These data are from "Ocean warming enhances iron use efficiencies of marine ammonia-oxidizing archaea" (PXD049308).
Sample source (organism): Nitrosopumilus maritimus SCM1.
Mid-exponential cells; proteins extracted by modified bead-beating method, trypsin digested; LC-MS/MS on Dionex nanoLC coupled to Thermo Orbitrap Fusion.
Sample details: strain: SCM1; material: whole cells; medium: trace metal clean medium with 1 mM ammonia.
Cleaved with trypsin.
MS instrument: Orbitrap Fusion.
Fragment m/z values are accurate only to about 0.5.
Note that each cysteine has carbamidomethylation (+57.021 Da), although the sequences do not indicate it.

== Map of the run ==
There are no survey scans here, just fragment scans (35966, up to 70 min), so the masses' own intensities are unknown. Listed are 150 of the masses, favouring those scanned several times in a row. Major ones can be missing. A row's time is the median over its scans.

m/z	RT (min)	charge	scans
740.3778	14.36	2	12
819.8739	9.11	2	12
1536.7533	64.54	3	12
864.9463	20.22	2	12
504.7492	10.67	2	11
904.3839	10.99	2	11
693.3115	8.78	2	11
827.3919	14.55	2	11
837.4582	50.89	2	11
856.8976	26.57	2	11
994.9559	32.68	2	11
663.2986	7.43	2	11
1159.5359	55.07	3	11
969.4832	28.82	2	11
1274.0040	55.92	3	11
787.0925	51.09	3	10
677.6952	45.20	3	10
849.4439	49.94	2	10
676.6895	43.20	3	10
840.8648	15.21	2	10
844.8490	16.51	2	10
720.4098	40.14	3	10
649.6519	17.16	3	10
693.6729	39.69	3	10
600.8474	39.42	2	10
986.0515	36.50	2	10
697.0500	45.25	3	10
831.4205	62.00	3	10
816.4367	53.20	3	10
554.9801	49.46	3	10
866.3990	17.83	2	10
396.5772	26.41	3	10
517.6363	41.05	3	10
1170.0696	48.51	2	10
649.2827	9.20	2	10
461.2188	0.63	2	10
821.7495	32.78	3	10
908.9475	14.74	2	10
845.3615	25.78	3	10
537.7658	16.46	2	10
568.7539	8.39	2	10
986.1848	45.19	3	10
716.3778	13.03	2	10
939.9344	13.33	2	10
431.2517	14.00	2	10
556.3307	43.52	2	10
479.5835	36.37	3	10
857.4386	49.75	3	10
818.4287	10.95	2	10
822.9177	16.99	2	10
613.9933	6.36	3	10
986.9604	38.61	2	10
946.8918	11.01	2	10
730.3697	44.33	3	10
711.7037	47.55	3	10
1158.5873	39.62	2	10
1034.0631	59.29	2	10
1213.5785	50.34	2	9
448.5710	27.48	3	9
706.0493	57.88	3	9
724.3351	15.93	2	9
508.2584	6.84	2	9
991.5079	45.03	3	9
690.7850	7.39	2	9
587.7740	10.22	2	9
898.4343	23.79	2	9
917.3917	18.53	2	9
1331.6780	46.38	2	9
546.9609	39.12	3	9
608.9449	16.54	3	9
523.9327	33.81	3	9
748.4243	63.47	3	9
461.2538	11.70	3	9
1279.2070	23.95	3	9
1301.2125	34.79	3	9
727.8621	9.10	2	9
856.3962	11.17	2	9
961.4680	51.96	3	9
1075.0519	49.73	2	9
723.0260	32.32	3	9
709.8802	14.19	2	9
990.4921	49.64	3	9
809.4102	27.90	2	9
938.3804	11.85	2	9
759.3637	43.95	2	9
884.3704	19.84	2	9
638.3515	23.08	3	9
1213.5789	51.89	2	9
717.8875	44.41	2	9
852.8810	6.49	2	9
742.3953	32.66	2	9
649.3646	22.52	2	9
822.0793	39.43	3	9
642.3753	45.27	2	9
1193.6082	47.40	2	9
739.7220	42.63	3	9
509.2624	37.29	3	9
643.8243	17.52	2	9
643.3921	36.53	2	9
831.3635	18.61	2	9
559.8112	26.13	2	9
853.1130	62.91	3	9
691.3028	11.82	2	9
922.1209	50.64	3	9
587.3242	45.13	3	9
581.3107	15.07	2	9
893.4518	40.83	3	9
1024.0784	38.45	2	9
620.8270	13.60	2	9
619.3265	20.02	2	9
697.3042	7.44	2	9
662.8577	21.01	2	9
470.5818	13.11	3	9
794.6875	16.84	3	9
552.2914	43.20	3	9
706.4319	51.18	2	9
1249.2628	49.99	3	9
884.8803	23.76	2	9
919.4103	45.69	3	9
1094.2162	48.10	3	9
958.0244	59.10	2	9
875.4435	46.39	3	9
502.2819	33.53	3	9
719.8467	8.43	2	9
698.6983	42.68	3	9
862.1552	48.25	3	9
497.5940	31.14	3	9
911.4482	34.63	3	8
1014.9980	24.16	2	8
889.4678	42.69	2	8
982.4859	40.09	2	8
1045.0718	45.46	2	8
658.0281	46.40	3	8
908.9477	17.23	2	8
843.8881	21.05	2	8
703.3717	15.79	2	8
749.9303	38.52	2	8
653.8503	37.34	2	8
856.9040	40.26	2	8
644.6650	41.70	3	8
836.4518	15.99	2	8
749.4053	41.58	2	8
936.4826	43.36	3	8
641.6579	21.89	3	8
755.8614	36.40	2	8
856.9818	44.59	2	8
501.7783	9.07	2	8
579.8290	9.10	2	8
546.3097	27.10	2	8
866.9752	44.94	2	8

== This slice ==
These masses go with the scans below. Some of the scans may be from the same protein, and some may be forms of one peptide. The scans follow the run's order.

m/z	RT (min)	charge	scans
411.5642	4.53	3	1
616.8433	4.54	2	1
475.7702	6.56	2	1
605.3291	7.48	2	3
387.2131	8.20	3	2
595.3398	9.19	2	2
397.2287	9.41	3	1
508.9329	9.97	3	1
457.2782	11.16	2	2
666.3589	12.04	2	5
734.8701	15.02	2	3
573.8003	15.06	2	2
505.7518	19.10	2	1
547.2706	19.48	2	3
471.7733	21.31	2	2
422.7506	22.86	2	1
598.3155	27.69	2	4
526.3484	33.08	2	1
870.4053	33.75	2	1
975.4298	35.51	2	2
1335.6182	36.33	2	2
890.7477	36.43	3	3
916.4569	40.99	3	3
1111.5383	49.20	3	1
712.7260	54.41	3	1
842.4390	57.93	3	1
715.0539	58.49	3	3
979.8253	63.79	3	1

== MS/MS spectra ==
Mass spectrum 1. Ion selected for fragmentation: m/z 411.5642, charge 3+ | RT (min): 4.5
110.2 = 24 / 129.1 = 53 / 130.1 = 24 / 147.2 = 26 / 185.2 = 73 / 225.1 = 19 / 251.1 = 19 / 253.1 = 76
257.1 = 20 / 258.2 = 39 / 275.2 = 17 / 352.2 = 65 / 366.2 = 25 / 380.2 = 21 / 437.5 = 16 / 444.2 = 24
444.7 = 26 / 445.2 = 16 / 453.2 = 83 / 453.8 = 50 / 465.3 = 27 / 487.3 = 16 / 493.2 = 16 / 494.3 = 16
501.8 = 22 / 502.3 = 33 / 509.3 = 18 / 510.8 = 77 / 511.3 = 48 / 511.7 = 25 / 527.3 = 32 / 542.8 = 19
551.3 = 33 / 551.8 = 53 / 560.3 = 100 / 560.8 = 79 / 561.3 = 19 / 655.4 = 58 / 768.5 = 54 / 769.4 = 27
Top hit: IVDHIKDHQK (confidence 99%)
From: Adenylate kinase (adkA, A9A5A0)
Fragment assignments:
110.2 immonium H
129.1 y1-H2O
147.2 y1
185.2 a2
257.1 y6+++ or y2-H2O
275.2 y2
453.2 y7++
465.3 b4
501.8 y8-H2O++
509.3 y4-H2O
510.8 y8++
527.3 y4
560.3 y9++
655.4 y5
768.5 y6
769.4 y6 M+1

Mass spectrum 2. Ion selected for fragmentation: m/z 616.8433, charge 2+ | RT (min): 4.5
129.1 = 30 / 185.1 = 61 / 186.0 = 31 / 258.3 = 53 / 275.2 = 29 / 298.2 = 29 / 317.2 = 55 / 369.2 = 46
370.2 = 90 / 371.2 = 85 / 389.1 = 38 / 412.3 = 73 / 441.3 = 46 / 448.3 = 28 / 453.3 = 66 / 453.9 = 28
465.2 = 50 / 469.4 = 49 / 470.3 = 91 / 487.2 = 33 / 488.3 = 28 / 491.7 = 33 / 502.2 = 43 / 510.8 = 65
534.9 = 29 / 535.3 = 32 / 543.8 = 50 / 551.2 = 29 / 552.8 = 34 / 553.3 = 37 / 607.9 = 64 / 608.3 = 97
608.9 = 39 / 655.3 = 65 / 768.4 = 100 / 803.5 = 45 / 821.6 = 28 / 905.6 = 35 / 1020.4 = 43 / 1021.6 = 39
Same neutral mass as scan 1, in a different charge state and at about the same time. Recurring here: that scan's b4, y2, y5, y6, y7++ and y8++.
Top hit: IVDHIKDHQK (confidence 99%)
From: Adenylate kinase (adkA, A9A5A0)
Fragment assignments:
129.1 y1-H2O
185.1 a2
275.2 y2
412.3 y3
453.3 y7++
465.2 b4
510.8 y8++
534.9 b9-H2O++
543.8 b9++
551.2 y9-H2O++
607.9 p-H2O++
655.3 y5
768.4 y6
821.6 b7
905.6 y7
1020.4 y8

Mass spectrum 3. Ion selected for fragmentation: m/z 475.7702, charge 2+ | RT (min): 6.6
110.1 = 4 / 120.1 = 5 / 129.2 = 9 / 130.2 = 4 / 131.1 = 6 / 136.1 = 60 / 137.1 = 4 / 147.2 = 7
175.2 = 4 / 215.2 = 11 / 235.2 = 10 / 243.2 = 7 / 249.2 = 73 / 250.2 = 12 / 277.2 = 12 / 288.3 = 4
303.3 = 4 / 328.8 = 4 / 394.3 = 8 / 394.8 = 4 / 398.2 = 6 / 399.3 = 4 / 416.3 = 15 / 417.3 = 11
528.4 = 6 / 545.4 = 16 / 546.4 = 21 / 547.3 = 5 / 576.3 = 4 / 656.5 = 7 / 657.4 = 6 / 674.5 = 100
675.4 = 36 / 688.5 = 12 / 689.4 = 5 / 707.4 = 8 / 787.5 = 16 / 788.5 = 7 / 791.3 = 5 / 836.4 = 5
Top hit: YIEEIRK (confidence 99%)
From: DSBA oxidoreductase (Nmar_1181, A9A5S2)
Fragment assignments:
129.2 y1-H2O
147.2 y1
249.2 a2
277.2 b2
303.3 y2
328.8 y5-H2O++
416.3 y3
528.4 y4-NH3
545.4 y4
656.5 y5-H2O
674.5 y5
675.4 y5 M+1
787.5 y6
788.5 y6 M+1

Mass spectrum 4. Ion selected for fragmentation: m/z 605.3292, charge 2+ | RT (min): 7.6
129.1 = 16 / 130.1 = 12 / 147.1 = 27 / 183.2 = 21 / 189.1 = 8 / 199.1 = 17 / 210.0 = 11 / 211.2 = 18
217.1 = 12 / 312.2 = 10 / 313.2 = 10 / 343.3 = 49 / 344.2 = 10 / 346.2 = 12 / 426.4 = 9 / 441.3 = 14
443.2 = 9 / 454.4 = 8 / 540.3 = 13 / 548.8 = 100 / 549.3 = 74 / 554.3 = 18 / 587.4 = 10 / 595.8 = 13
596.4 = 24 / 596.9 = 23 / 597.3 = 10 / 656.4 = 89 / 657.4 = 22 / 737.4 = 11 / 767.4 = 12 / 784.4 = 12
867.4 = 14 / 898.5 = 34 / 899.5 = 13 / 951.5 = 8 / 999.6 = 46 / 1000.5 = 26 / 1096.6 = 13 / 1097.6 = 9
Top hit: LPTNQPSEPVK (confidence 99%)
From: DSBA oxidoreductase (Nmar_1181, A9A5S2)
Fragment assignments:
129.1 y1-H2O
147.1 y1
183.2 a2
211.2 b2
312.2 b3
343.3 y3
426.4 b4
454.4 y4-H2O
548.8 y10++
554.3 b5
596.4 p-H2O++
656.4 y6
657.4 y6 M+1
767.4 y7-NH3
784.4 y7
867.4 b8
898.5 y8
899.5 y8 M+1
999.6 y9
1000.5 y9 M+1
1096.6 y10
1097.6 y10 M+1

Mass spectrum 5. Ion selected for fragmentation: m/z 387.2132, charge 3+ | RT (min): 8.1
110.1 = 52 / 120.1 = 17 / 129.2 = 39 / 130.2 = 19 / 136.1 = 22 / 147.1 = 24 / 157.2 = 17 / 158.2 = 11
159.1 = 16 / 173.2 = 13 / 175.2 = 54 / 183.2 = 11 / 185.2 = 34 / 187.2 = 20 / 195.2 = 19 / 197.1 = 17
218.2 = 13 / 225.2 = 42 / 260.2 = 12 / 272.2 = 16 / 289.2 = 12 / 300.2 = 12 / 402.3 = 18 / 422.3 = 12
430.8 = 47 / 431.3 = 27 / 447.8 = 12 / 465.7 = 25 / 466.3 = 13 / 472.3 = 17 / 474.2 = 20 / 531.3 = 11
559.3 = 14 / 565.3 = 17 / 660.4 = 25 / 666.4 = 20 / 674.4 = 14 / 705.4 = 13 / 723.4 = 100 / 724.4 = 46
Top hit: VLSHGTYLNR (confidence 99%)
From: Adenine deaminase (ade, A9A5Z6)
Fragment assignments:
110.1 immonium H
136.1 immonium Y
157.2 y1-H2O
175.2 y1
185.2 a2
195.2 b2-H2O
272.2 a3 or y2-NH3
289.2 y2
300.2 b3
402.3 y3
430.8 y7++
474.2 y8++
565.3 y4
666.4 y5
705.4 y6-H2O
723.4 y6
724.4 y6 M+1

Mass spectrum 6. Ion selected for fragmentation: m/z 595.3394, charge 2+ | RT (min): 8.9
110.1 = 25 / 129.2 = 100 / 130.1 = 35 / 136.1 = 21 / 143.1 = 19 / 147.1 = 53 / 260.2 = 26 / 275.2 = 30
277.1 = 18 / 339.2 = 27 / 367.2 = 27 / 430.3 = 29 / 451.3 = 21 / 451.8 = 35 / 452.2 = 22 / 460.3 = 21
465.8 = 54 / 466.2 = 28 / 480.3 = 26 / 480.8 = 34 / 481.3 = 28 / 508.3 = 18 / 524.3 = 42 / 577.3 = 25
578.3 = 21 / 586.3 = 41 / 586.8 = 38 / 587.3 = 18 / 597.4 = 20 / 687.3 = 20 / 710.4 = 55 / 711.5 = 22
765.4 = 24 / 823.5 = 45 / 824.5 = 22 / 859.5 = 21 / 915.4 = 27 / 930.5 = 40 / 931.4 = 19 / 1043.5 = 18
Top hit: AASHIIHEAIK (confidence 99%)
From: Pyridoxal-5'-phosphate-dependent protein beta subunit (Nmar_1517, A9A4V9)
Fragment assignments:
110.1 immonium H
129.2 y1-H2O
143.1 b2
147.1 y1
260.2 y2
339.2 a4
367.2 b4
430.3 b8++
460.3 y4
465.8 b9++
480.3 b5
480.8 y8++
524.3 y9++
586.3 p-H2O++
597.4 y5
710.4 y6
711.5 y6 M+1
823.5 y7
824.5 y7 M+1
859.5 b8
930.5 b9
931.4 b9 M+1
1043.5 b10

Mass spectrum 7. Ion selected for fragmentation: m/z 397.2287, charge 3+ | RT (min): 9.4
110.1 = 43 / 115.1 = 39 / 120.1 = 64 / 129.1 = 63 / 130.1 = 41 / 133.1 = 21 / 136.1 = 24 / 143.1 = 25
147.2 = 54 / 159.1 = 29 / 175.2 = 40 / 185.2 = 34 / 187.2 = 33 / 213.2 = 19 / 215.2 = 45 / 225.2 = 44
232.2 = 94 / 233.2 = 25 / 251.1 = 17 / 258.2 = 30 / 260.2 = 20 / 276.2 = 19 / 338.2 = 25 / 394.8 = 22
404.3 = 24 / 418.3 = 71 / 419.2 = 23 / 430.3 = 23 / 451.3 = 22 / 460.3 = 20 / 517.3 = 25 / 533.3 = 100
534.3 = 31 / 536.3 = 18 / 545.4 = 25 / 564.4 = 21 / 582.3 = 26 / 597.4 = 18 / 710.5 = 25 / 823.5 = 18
Same neutral mass as scan 6, at another charge. Recurring here: that scan's b2, b8++, y1, y2, y4, y5, y6 and y7.
Top hit: AASHIIHEAIK (confidence 99%)
From: Pyridoxal-5'-phosphate-dependent protein beta subunit (Nmar_1517, A9A4V9)
Fragment assignments:
110.1 immonium H
115.1 a2
129.1 y1-H2O
143.1 b2
147.2 y1
260.2 y2
430.3 b8++
460.3 y4
597.4 y5
710.5 y6
823.5 y7

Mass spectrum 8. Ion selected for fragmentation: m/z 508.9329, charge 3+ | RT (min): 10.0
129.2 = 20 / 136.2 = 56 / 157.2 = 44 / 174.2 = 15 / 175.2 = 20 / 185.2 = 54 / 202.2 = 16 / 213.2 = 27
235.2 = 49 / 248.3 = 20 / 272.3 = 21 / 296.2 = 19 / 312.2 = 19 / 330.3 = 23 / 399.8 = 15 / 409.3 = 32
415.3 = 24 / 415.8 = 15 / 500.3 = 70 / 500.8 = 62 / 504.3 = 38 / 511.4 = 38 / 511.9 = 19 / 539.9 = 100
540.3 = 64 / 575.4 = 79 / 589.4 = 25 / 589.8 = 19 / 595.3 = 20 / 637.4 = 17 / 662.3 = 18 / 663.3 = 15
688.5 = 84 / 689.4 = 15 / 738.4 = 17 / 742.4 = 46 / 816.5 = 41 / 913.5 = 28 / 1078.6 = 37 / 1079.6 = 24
Top hit: IAYVGPDATHAQGPK (confidence 99%)
From: Adenine deaminase (ade, A9A5Z6)
Fragment assignments:
129.2 y1-H2O
136.2 immonium Y
157.2 a2
185.2 b2
330.3 b3-H2O
500.3 y5
504.3 b5
511.4 y10++
539.9 y11++
589.4 y12++
637.4 y6
738.4 y7
1078.6 y11
1079.6 y11 M+1

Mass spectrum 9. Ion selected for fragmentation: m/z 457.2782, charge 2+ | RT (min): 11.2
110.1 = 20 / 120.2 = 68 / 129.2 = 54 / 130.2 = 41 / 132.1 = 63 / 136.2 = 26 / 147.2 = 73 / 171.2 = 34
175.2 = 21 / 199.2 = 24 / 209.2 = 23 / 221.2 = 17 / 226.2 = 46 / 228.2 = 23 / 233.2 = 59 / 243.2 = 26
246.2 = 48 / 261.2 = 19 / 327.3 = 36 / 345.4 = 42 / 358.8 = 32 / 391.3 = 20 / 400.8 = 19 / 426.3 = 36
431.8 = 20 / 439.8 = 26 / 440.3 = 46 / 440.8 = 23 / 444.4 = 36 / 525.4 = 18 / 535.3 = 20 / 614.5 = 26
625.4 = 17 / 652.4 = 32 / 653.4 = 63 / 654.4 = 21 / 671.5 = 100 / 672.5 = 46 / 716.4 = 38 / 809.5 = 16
Top hit: NQGGLVVVK (confidence 99%)
From: Adenine deaminase (ade, A9A5Z6)
Fragment assignments:
129.2 y1-H2O
147.2 y1
226.2 b2-NH3
228.2 y2-H2O
243.2 b2
246.2 y2
327.3 y3-H2O
345.4 y3
444.4 y4
614.5 y6
671.5 y7
672.5 y7 M+1

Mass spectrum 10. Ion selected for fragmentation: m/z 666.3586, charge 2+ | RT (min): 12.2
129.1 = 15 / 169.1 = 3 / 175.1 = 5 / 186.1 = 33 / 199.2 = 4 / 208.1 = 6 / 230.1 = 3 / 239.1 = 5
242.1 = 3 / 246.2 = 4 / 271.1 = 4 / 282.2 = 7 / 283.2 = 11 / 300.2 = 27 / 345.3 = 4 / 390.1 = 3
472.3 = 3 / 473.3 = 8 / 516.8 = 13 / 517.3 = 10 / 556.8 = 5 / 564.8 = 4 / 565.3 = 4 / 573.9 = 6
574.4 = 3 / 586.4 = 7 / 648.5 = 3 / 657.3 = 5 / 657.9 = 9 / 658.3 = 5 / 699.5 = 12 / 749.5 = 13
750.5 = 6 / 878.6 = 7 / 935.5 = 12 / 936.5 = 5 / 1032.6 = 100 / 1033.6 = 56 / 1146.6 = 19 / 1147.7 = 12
Top hit: GKNPGEYIQVAR (confidence 99%)
From: Pyridoxal-5'-phosphate-dependent protein beta subunit (Nmar_1517, A9A4V9)
Fragment assignments:
169.1 b2-NH3
175.1 y1
186.1 b2
246.2 y2
282.2 b3-H2O
283.2 b3-NH3
300.2 b3
345.3 y3
473.3 y4
516.8 y9++
565.3 b6-H2O
573.9 y10++
586.4 y5
657.3 p-H2O++
749.5 y6
750.5 y6 M+1
878.6 y7
935.5 y8
936.5 y8 M+1
1032.6 y9
1033.6 y9 M+1
1146.6 y10
1147.7 y10 M+1

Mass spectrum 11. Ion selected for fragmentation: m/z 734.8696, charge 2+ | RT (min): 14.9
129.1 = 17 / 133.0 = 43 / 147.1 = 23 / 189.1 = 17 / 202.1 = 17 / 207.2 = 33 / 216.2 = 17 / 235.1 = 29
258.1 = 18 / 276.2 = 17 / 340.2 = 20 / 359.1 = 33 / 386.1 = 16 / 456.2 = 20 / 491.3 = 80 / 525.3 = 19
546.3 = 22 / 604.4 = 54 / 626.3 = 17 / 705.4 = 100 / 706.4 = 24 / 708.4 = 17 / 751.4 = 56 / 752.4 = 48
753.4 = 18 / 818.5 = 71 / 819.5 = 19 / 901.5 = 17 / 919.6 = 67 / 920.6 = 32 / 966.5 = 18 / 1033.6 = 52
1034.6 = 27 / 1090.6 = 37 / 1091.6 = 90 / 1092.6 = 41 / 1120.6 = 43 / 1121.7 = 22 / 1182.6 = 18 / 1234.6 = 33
Top hit: FSNSNTLTLSQEK (confidence 99%)
From: Adenine deaminase (ade, A9A5Z6)
Fragment assignments:
129.1 y1-H2O
147.1 y1
207.2 a2
235.1 b2
258.1 y2-H2O
276.2 y2
386.1 y3-H2O
491.3 y4
604.4 y5
705.4 y6
706.4 y6 M+1
818.5 y7
819.5 y7 M+1
901.5 y8-H2O
919.6 y8
920.6 y8 M+1
1033.6 y9
1034.6 y9 M+1
1120.6 y10
1121.7 y10 M+1
1234.6 y11

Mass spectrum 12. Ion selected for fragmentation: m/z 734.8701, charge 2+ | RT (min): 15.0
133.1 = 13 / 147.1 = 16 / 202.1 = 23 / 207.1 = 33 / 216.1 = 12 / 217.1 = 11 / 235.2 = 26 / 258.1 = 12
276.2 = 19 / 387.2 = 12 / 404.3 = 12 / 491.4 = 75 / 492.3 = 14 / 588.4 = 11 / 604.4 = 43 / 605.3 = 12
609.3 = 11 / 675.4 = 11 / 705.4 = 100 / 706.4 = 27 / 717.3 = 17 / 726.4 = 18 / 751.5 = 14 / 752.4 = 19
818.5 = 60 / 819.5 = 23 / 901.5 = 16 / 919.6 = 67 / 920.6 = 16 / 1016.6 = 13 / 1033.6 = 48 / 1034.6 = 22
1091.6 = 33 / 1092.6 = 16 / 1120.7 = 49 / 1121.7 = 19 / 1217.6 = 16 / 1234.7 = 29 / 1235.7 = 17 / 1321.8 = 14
Same precursor as scan 11 and at about the same time. Shared peaks include that scan's y4, y5, y6, y7, y8, y9, y10 and y11.
Top hit: FSNSNTLTLSQEK (confidence 99%)
From: Adenine deaminase (ade, A9A5Z6)
Fragment assignments:
147.1 y1
207.1 a2
235.2 b2
258.1 y2-H2O
276.2 y2
387.2 y3-NH3
404.3 y3
491.4 y4
492.3 y4 M+1
604.4 y5
605.3 y5 M+1
705.4 y6
706.4 y6 M+1
818.5 y7
819.5 y7 M+1
901.5 y8-H2O
919.6 y8
920.6 y8 M+1
1016.6 y9-NH3
1033.6 y9
1034.6 y9 M+1
1120.7 y10
1121.7 y10 M+1
1217.6 y11-NH3
1234.7 y11
1235.7 y11 M+1
1321.8 y12

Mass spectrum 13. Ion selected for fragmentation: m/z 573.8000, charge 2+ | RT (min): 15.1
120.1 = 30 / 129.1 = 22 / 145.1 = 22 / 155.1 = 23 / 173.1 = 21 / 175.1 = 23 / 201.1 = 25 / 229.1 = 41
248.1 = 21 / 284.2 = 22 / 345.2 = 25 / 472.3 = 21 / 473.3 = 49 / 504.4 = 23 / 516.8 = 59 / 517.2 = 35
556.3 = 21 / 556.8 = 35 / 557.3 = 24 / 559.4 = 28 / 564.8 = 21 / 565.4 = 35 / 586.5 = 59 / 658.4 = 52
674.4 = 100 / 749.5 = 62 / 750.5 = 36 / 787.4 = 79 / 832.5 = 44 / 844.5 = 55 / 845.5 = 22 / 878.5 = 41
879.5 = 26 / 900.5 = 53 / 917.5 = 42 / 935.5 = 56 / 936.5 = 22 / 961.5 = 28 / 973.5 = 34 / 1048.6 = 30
Compared with scan 10, the neutral mass is about 185.12 Da lighter. Shared peaks include that scan's y1, y3, y4, y5, y6, y7, y8 and y9++.
Top hit: NPGEYIQVAR (confidence 99%)
From: Pyridoxal-5'-phosphate-dependent protein beta subunit (Nmar_1517, A9A4V9)
Fragment assignments:
175.1 y1
229.1 y2-NH3
345.2 y3
473.3 y4
516.8 y9++
564.8 p-H2O++
586.5 y5
674.4 b6
749.5 y6
750.5 y6 M+1
878.5 y7
879.5 y7 M+1
935.5 y8
936.5 y8 M+1

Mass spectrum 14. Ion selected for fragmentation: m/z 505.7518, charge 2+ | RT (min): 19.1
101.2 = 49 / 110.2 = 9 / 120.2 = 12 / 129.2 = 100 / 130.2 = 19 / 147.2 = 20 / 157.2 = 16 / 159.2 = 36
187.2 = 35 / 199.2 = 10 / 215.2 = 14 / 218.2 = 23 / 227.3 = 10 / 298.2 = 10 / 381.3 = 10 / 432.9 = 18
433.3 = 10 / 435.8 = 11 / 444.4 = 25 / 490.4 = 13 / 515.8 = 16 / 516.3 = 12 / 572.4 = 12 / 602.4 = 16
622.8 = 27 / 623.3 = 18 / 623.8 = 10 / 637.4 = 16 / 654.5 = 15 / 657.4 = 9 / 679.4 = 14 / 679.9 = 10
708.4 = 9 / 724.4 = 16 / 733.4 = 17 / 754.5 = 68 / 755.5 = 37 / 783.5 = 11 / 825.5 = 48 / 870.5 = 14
Top hit: GAQPFESFK (confidence 99%)
From: DSBA oxidoreductase (Nmar_1181, A9A5S2)
Fragment assignments:
101.2 a2
120.2 immonium F
129.2 b2
147.2 y1
381.3 y3
657.4 y5
754.5 y6
755.5 y6 M+1

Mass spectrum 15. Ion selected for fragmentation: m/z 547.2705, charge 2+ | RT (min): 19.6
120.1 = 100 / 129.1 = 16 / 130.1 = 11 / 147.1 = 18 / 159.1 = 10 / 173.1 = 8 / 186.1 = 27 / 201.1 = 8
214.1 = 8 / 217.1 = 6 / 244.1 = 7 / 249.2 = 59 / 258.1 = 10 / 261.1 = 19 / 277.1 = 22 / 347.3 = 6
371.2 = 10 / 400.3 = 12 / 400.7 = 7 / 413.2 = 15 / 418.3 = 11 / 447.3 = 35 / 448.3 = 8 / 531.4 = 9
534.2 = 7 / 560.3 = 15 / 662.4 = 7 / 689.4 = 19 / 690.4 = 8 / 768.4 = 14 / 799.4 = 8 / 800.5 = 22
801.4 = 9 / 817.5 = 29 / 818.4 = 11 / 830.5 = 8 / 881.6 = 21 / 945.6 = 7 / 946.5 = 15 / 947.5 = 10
Top hit: FEQEIWNK (confidence 99%)
From: Pyridoxal-5'-phosphate-dependent protein beta subunit (Nmar_1517, A9A4V9)
Fragment assignments:
129.1 y1-H2O
147.1 y1
159.1 immonium W
244.1 y2-NH3
249.2 a2
261.1 y2
277.1 b2
400.3 y6-H2O++
447.3 y3
448.3 y3 M+1
534.2 b4
560.3 y4
689.4 y5
690.4 y5 M+1
799.4 y6-H2O
800.5 y6-NH3
801.4 y6-NH3 M+1
817.5 y6
818.4 y6 M+1
946.5 y7

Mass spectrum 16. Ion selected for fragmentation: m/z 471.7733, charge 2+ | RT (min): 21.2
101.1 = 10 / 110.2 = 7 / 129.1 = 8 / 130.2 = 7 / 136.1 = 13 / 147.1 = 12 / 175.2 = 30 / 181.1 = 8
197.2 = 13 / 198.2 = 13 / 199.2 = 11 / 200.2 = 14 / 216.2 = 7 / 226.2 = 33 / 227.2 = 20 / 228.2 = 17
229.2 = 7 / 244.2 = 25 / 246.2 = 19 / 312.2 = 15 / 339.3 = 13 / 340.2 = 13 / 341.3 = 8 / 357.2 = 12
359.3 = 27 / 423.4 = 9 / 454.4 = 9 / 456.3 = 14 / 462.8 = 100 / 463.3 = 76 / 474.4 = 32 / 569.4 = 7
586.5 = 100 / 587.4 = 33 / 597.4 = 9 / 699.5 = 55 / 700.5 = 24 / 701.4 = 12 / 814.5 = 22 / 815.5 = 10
Top hit: QDIINLAR (confidence 99%)
From: Pyridoxal-5'-phosphate-dependent protein beta subunit (Nmar_1517, A9A4V9)
Fragment assignments:
101.1 a1
175.2 y1
216.2 a2
226.2 b2-H2O
244.2 b2
246.2 y2
339.3 b3-H2O
340.2 b3-NH3
357.2 b3
359.3 y3
456.3 y4-NH3
462.8 p-H2O++
569.4 y5-NH3
586.5 y5
587.4 y5 M+1
699.5 y6
700.5 y6 M+1
814.5 y7
815.5 y7 M+1

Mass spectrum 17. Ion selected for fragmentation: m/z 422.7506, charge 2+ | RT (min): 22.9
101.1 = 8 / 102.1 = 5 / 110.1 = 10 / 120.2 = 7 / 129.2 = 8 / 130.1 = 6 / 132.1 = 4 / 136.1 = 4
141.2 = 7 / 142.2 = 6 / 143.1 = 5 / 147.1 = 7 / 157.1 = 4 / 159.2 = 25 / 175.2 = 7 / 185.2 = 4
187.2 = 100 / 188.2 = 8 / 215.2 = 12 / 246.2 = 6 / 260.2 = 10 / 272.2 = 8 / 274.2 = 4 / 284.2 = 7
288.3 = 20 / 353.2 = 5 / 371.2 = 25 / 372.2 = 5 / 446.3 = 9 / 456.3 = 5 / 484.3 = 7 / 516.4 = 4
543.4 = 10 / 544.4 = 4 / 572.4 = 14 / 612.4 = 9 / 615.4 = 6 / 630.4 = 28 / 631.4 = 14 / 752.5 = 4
Top hit: TISPWIK (confidence 99%)
From: Adenine deaminase (ade, A9A5Z6)
Fragment assignments:
129.2 y1-H2O
147.1 y1
159.2 immonium W
187.2 a2
215.2 b2
260.2 y2
272.2 y4++
274.2 a3
284.2 b3-H2O
371.2 a4
446.3 y3
543.4 y4
544.4 y4 M+1
612.4 y5-H2O
630.4 y5
631.4 y5 M+1

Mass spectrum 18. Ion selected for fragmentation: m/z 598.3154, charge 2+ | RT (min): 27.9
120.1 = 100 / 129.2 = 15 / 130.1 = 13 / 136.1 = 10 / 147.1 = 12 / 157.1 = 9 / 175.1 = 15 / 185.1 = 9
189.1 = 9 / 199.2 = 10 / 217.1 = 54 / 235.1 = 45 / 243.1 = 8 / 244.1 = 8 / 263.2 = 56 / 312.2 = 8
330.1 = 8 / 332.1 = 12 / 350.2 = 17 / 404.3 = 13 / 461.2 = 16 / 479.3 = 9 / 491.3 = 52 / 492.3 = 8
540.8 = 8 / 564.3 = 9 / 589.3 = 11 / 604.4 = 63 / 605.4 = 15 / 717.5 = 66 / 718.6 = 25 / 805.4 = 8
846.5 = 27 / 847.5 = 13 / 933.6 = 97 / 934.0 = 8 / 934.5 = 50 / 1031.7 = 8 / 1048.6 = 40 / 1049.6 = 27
Top hit: FDSELLSGSIK (confidence 99%)
From: Pyridoxal-5'-phosphate-dependent protein beta subunit (Nmar_1517, A9A4V9)
Fragment assignments:
129.2 y1-H2O
147.1 y1
235.1 a2
263.2 b2
330.1 y3-NH3
332.1 b3-H2O
350.2 b3
404.3 y4
461.2 b4-H2O
479.3 b4
491.3 y5
492.3 y5 M+1
564.3 a5
589.3 p-H2O++
604.4 y6
605.4 y6 M+1
717.5 y7
718.6 y7 M+1
846.5 y8
847.5 y8 M+1
933.6 y9
1031.7 y10-NH3 or b10-H2O
1048.6 y10
1049.6 b10

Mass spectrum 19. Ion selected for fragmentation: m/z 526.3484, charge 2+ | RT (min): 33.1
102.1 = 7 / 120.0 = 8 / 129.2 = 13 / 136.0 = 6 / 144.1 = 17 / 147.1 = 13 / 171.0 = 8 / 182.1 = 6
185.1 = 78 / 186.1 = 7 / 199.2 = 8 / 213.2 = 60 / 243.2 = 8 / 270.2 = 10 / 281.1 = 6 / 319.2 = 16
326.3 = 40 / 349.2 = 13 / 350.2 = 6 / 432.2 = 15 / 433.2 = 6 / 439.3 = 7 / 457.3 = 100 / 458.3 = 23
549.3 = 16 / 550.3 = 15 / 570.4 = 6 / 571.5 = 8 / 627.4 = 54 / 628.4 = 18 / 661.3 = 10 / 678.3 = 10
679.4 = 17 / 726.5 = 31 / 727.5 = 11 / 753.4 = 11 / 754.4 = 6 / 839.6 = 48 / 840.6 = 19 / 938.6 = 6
Top hit: IVLVGIPGVGK (confidence 99%)
From: Adenylate kinase (adkA, A9A5A0)
Fragment assignments:
129.2 y1-H2O
147.1 y1
185.1 a2
213.2 b2
326.3 b3
439.3 y5-H2O
457.3 y5
458.3 y5 M+1
570.4 y6
627.4 y7
628.4 y7 M+1
726.5 y8
727.5 y8 M+1
839.6 y9
840.6 y9 M+1
938.6 y10

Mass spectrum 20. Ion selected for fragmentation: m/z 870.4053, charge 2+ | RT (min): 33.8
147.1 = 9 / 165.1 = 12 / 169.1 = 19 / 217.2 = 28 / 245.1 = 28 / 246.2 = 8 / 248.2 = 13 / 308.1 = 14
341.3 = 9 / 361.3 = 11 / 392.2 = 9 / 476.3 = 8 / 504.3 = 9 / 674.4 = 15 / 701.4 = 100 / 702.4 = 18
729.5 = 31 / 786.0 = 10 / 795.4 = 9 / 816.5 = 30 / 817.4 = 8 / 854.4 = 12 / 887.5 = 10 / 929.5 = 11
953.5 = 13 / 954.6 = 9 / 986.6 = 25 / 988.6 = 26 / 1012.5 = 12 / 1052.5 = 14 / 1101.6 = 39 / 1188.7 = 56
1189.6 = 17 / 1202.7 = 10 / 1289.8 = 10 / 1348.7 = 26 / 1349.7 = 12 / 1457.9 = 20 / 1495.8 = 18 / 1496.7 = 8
Top hit: LMFCSDGLDPQDITK (confidence 99%)
From: Adenine deaminase (ade, A9A5Z6)
Fragment assignments:
147.1 y1
217.2 a2
245.1 b2
248.2 y2
361.3 y3
392.2 b3
476.3 y4
701.4 y6
702.4 y6 M+1
816.5 y7
817.4 y7 M+1
929.5 y8
986.6 y9
1101.6 y10
1188.7 y11
1189.6 y11 M+1
1348.7 y12
1349.7 y12 M+1
1495.8 y13
1496.7 y13 M+1

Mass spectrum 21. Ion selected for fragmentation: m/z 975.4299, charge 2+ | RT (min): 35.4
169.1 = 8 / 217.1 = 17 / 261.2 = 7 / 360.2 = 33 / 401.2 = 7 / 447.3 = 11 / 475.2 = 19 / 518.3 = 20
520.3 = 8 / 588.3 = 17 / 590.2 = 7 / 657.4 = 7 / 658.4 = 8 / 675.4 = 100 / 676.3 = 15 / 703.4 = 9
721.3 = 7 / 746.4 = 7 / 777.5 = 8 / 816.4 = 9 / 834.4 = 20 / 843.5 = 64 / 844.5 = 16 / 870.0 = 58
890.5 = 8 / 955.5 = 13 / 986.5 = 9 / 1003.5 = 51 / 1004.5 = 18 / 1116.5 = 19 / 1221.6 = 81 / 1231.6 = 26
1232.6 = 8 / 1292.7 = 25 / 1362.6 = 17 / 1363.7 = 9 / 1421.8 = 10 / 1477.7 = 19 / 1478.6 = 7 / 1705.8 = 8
Top hit: IMDLDMDICPAPGMENK (confidence 99%)
From: Pyridoxal-5'-phosphate-dependent protein beta subunit (Nmar_1517, A9A4V9)
Fragment assignments:
217.1 a2
261.2 y2
360.2 b3
588.3 b5
657.4 y6-H2O
658.4 y6-NH3
675.4 y6
676.3 y6 M+1
746.4 y7
816.4 b7-H2O
834.4 b7
843.5 y8
844.5 y8 M+1
986.5 y9-NH3
1003.5 y9
1004.5 y9 M+1
1116.5 y10
1231.6 y11
1232.6 y11 M+1
1362.6 y12
1363.7 y12 M+1
1477.7 y13
1478.6 y13 M+1
1705.8 y15

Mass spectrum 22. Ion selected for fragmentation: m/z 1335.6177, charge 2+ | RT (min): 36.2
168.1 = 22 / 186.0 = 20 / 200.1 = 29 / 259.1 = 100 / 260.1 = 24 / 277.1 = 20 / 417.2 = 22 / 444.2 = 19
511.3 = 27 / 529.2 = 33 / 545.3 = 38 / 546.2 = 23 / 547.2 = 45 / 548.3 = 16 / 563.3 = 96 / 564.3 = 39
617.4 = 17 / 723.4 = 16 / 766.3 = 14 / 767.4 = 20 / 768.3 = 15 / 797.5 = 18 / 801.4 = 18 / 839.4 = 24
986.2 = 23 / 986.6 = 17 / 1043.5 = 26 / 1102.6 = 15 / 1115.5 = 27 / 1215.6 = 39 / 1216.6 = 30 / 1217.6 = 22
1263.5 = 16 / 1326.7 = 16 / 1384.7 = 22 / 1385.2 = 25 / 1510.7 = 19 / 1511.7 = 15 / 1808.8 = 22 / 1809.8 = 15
Top hit: AEGLTLYNPESYTEHEIDFENAK (confidence 60%); or anything else (confidence 40%)
From: Pyridoxal-5'-phosphate-dependent protein beta subunit (Nmar_1517, A9A4V9), if the peptide is right
Fragment assignments:
200.1 y2-H2O
444.2 a5 or y4-NH3
723.4 y6
1043.5 y17++
1102.6 y9
1326.7 p-H2O++
1808.8 y15
1809.8 y15 M+1

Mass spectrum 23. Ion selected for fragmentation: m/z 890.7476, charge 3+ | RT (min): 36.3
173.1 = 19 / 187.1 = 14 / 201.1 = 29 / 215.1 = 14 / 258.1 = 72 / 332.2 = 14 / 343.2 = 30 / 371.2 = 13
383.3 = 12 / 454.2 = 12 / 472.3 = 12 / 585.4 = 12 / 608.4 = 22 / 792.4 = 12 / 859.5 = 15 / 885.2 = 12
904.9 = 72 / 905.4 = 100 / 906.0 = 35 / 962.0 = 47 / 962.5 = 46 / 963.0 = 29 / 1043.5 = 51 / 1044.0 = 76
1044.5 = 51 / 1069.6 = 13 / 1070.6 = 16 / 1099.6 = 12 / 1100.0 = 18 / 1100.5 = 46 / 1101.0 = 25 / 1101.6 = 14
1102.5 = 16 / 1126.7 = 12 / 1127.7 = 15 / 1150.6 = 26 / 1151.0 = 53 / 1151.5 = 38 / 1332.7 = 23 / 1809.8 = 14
Top hit: AEGLTLYNPESYTEHEIDFENAK (confidence 99%)
From: Pyridoxal-5'-phosphate-dependent protein beta subunit (Nmar_1517, A9A4V9)
Fragment assignments:
173.1 a2
201.1 b2
258.1 b3
332.2 y3
343.2 a4
371.2 b4
454.2 b5-H2O
472.3 b5
585.4 b6
608.4 y5
885.2 p-H2O+++
904.9 y15++
962.0 y16++
1043.5 y17++
1100.0 y18++
1102.5 y9
1150.6 y19++
1332.7 y11

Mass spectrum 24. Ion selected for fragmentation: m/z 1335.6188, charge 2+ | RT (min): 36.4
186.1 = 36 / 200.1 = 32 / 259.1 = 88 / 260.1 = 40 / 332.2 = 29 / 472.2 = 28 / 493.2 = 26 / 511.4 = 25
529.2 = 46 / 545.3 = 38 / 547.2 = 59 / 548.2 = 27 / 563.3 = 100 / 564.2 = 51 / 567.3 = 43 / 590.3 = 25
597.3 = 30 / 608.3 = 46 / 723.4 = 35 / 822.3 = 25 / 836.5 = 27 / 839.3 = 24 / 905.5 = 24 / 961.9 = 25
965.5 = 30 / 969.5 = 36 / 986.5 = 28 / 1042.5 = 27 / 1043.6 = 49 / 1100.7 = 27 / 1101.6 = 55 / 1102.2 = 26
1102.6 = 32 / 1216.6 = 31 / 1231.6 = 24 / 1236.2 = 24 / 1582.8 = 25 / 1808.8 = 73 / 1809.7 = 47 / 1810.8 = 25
The same neutral mass as scan 23, in a different charge state and at about the same time. Shared peaks include scan 23's b5, y3, y5, y16++ and y17++.
Top hit: AEGLTLYNPESYTEHEIDFENAK (confidence 99%)
From: Pyridoxal-5'-phosphate-dependent protein beta subunit (Nmar_1517, A9A4V9)
Fragment assignments:
200.1 y2-H2O
332.2 y3
472.2 b5
567.3 b6-H2O
590.3 y5-H2O
608.3 y5
723.4 y6
836.5 y7
961.9 y16++
965.5 y8
1043.6 y17++
1231.6 y10
1582.8 y13
1808.8 y15
1809.7 y15 M+1

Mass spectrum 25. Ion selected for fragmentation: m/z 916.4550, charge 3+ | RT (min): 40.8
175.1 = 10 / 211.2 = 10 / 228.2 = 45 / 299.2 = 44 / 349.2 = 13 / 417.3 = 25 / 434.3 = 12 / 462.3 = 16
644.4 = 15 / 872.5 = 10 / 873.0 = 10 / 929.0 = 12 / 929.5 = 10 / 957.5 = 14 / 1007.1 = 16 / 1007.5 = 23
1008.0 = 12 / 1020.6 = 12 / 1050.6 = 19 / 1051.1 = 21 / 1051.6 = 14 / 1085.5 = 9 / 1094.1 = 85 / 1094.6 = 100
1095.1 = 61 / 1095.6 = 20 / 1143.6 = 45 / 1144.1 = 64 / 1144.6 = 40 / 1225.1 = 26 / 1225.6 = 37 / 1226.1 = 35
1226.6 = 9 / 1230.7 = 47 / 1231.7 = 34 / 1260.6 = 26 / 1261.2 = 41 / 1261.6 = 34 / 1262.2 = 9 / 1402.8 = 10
Top hit: LNAYVSSGVLSCHEPINFDQVLER (confidence 99%)
From: Adenine deaminase (ade, A9A5Z6)
Fragment assignments:
175.1 y1
211.2 b2-NH3
228.2 b2
299.2 b3
417.3 y3
434.3 a4
462.3 b4
644.4 y5
872.5 y14++
929.0 y15++
1007.1 y17++
1020.6 y8
1050.6 y18++
1085.5 y19-NH3++ or y19-H2O++
1094.1 y19++
1143.6 y20++
1225.1 y21++
1230.7 y10
1231.7 y10 M+1
1260.6 y22++

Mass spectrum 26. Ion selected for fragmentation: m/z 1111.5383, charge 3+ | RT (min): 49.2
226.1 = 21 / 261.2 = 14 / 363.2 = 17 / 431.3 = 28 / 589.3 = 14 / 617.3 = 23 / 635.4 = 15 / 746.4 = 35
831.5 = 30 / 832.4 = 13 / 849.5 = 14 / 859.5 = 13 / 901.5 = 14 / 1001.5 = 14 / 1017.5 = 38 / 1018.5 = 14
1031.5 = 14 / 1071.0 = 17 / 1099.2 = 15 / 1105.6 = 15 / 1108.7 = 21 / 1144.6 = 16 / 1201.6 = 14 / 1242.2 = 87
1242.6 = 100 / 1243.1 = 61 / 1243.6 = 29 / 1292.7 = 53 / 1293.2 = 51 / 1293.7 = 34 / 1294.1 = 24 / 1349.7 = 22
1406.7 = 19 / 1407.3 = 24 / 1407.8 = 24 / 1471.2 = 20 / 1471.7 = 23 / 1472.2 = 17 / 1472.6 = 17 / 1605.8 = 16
Top hit: LMFCSDGLDPQDITKFGHIDHCIRESIK (confidence 45%); or anything else (confidence 55%)
From: Adenine deaminase (ade, A9A5Z6), if the peptide is right
Fragment assignments:
901.5 b23+++
1099.2 y18++
1105.6 p-H2O+++
1407.8 y11
1471.2 y25++

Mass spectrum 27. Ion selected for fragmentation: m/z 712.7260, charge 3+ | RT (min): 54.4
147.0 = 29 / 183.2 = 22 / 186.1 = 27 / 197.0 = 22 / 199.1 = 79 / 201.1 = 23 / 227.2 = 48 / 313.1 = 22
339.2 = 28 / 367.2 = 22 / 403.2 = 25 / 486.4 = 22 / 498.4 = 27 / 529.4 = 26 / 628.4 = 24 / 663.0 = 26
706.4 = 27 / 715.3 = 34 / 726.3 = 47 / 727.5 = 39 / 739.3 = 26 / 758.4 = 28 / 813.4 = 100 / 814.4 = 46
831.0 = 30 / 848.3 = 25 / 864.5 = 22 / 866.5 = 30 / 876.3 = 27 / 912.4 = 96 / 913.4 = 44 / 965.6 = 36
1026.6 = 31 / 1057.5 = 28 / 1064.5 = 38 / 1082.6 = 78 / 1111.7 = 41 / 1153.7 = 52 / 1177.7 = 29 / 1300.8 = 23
Top hit: ILASLPLQFAGIVSTDSFEK (confidence 99%)
From: Adenine deaminase (ade, A9A5Z6)
Fragment assignments:
147.0 y1
199.1 a2
227.2 b2
313.1 y5++
367.2 b4-H2O
498.4 b5
715.3 y13++
726.3 y6
813.4 y7
814.4 y7 M+1
876.3 y16++
912.4 y8
913.4 y8 M+1
965.6 b9-H2O
1082.6 y10
1111.7 b11
1153.7 y11
1300.8 y12

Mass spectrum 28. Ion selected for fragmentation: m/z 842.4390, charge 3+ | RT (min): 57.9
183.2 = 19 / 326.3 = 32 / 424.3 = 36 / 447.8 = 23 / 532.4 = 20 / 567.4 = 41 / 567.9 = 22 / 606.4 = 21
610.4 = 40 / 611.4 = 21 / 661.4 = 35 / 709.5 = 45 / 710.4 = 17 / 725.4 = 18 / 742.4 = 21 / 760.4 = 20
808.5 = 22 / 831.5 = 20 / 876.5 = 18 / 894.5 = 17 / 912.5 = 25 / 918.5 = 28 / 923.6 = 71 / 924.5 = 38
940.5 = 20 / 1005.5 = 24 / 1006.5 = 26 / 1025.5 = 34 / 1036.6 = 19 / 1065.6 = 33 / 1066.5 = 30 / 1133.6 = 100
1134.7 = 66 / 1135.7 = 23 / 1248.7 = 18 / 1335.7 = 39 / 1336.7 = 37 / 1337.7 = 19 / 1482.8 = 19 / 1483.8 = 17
Top hit: QALLCGVTSLFSDPIDVVSVGGYK (confidence 90%)
From: Adenine deaminase (ade, A9A5Z6)
Fragment assignments:
183.2 b2-NH3
424.3 y4
567.4 y11++
610.4 y6
611.4 y6 M+1
709.5 y7
710.4 y7 M+1
725.4 b7-NH3
742.4 b7
808.5 y8
912.5 b9-H2O
923.6 y9
924.5 y9 M+1
1025.5 b10-H2O
1036.6 y10
1133.6 y11
1134.7 y11 M+1
1248.7 y12
1335.7 y13
1336.7 y13 M+1
1482.8 y14
1483.8 y14 M+1

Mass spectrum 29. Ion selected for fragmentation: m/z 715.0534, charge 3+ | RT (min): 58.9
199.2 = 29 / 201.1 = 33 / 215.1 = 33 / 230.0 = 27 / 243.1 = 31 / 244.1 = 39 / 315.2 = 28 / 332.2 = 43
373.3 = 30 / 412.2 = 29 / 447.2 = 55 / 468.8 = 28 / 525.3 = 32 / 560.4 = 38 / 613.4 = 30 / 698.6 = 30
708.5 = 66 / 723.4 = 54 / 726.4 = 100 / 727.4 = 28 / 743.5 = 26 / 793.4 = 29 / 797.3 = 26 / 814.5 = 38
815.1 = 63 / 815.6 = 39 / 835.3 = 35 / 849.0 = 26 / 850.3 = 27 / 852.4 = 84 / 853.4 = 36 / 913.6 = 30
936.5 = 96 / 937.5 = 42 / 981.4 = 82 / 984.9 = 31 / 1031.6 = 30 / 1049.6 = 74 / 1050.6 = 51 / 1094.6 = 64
Top hit: FHVQTLPLLLEEYIDQGK (confidence 99%)
From: DSBA oxidoreductase (Nmar_1181, A9A5S2)
Fragment assignments:
315.2 y3-NH3
332.2 y3
412.2 b7++
447.2 y4
468.8 b8++
525.3 b9++
560.4 y5
613.4 b5
723.4 y6
726.4 b6
727.4 b6 M+1
849.0 b14++
852.4 y7
853.4 y7 M+1
936.5 b8
937.5 b8 M+1
981.4 y8
1049.6 b9
1050.6 b9 M+1
1094.6 y9

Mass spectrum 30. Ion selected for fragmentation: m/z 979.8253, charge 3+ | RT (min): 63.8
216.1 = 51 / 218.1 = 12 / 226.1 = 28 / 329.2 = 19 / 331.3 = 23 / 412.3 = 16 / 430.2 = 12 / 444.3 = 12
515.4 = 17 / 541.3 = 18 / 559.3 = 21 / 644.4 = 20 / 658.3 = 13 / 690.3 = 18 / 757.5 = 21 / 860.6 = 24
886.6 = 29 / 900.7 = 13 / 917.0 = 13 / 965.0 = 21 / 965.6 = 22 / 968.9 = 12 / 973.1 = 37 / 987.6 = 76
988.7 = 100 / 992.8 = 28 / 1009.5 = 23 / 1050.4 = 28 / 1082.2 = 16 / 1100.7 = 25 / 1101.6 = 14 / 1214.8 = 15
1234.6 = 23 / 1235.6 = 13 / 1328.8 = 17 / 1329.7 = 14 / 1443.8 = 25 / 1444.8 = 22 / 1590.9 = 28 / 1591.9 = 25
Top hit: SQLTEMGFDPQIFDNNLTEIEALLAK (confidence 99%)
From: Pyridoxal-5'-phosphate-dependent protein beta subunit (Nmar_1517, A9A4V9)
Fragment assignments:
216.1 b2
218.1 y2
329.2 b3
331.3 y3
412.3 b4-H2O
430.2 b4
444.3 y4
515.4 y5
541.3 b5-H2O
559.3 b5
644.4 y6
690.3 b6
757.5 y7
886.6 y8
917.0 y16++
965.0 y17++
987.6 y9
1009.5 b9
1082.2 b19-H2O++
1100.7 y10
1101.6 y10 M+1
1214.8 y11
1234.6 b11
1235.6 b11 M+1
1328.8 y12
1329.7 y12 M+1
1443.8 y13
1444.8 y13 M+1
1590.9 y14
1591.9 y14 M+1

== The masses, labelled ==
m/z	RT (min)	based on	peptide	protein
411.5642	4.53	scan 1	IVDHIKDHQK	adkA
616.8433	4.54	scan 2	IVDHIKDHQK	adkA
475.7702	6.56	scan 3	YIEEIRK	DSBA oxidoreductase (A9A5S2)
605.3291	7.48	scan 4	LPTNQPSEPVK	DSBA oxidoreductase (A9A5S2)
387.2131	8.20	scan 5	VLSHGTYLNR	ade
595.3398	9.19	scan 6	AASHIIHEAIK	Pyridoxal-5'-phosphate-dependent protein beta subunit (A9A4V9)
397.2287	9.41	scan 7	AASHIIHEAIK	Pyridoxal-5'-phosphate-dependent protein beta subunit (A9A4V9)
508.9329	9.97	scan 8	IAYVGPDATHAQGPK	ade
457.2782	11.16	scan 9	NQGGLVVVK	ade
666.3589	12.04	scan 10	GKNPGEYIQVAR	Pyridoxal-5'-phosphate-dependent protein beta subunit (A9A4V9)
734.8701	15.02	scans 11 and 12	FSNSNTLTLSQEK	ade
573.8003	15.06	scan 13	NPGEYIQVAR	Pyridoxal-5'-phosphate-dependent protein beta subunit (A9A4V9)
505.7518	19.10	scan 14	GAQPFESFK	DSBA oxidoreductase (A9A5S2)
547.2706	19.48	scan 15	FEQEIWNK	Pyridoxal-5'-phosphate-dependent protein beta subunit (A9A4V9)
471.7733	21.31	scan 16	QDIINLAR	Pyridoxal-5'-phosphate-dependent protein beta subunit (A9A4V9)
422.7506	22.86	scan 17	TISPWIK	ade
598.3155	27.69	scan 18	FDSELLSGSIK	Pyridoxal-5'-phosphate-dependent protein beta subunit (A9A4V9)
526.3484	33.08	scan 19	IVLVGIPGVGK	adkA
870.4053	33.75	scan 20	LMFCSDGLDPQDITK	ade
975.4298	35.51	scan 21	IMDLDMDICPAPGMENK	Pyridoxal-5'-phosphate-dependent protein beta subunit (A9A4V9)
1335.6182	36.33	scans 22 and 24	AEGLTLYNPESYTEHEIDFENAK	Pyridoxal-5'-phosphate-dependent protein beta subunit (A9A4V9)
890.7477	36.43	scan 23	AEGLTLYNPESYTEHEIDFENAK	Pyridoxal-5'-phosphate-dependent protein beta subunit (A9A4V9)
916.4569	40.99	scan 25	LNAYVSSGVLSCHEPINFDQVLER	ade
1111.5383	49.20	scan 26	LMFCSDGLDPQDITKFGHIDHCIRESIK (only a guess)	ade, if the peptide is right
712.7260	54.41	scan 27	ILASLPLQFAGIVSTDSFEK	ade
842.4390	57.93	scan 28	QALLCGVTSLFSDPIDVVSVGGYK	ade
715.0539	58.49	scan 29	FHVQTLPLLLEEYIDQGK	DSBA oxidoreductase (A9A5S2)
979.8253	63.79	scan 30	SQLTEMGFDPQIFDNNLTEIEALLAK	Pyridoxal-5'-phosphate-dependent protein beta subunit (A9A4V9)

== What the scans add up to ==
- Scans 1, 2 and 19: 2 peptides of Adenylate kinase (adkA, A9A5A0). These scans cover residues 7-17 and 24-33 of its 192 residues.
- Scans 3, 4, 14 and 29: 4 peptides of DSBA oxidoreductase (Nmar_1181, A9A5S2). These scans cover residues 71-81, 113-130, 212-218 and 248-256 of its 265 residues.
- Scans 5, 8, 9, 11, 12, 17, 20, 25, 27 and 28: 9 peptides of Adenine deaminase (ade, A9A5Z6). These scans cover residues 36-50, 84-107, 137-149, 202-225, 250-274, 359-365, 483-491 and 495-514 of its 571 residues. Scan 26 may belong here too.
- Scans 6, 7, 10, 13, 15, 16, 18, 21, 23, 24 and 30: 9 peptides of Pyridoxal-5'-phosphate-dependent protein beta subunit (Nmar_1517, A9A4V9). These scans cover residues 15-22, 67-77, 80-90, 145-161, 176-209, 302-324 and 502-513 of its 514 residues. Scan 22 may belong here too.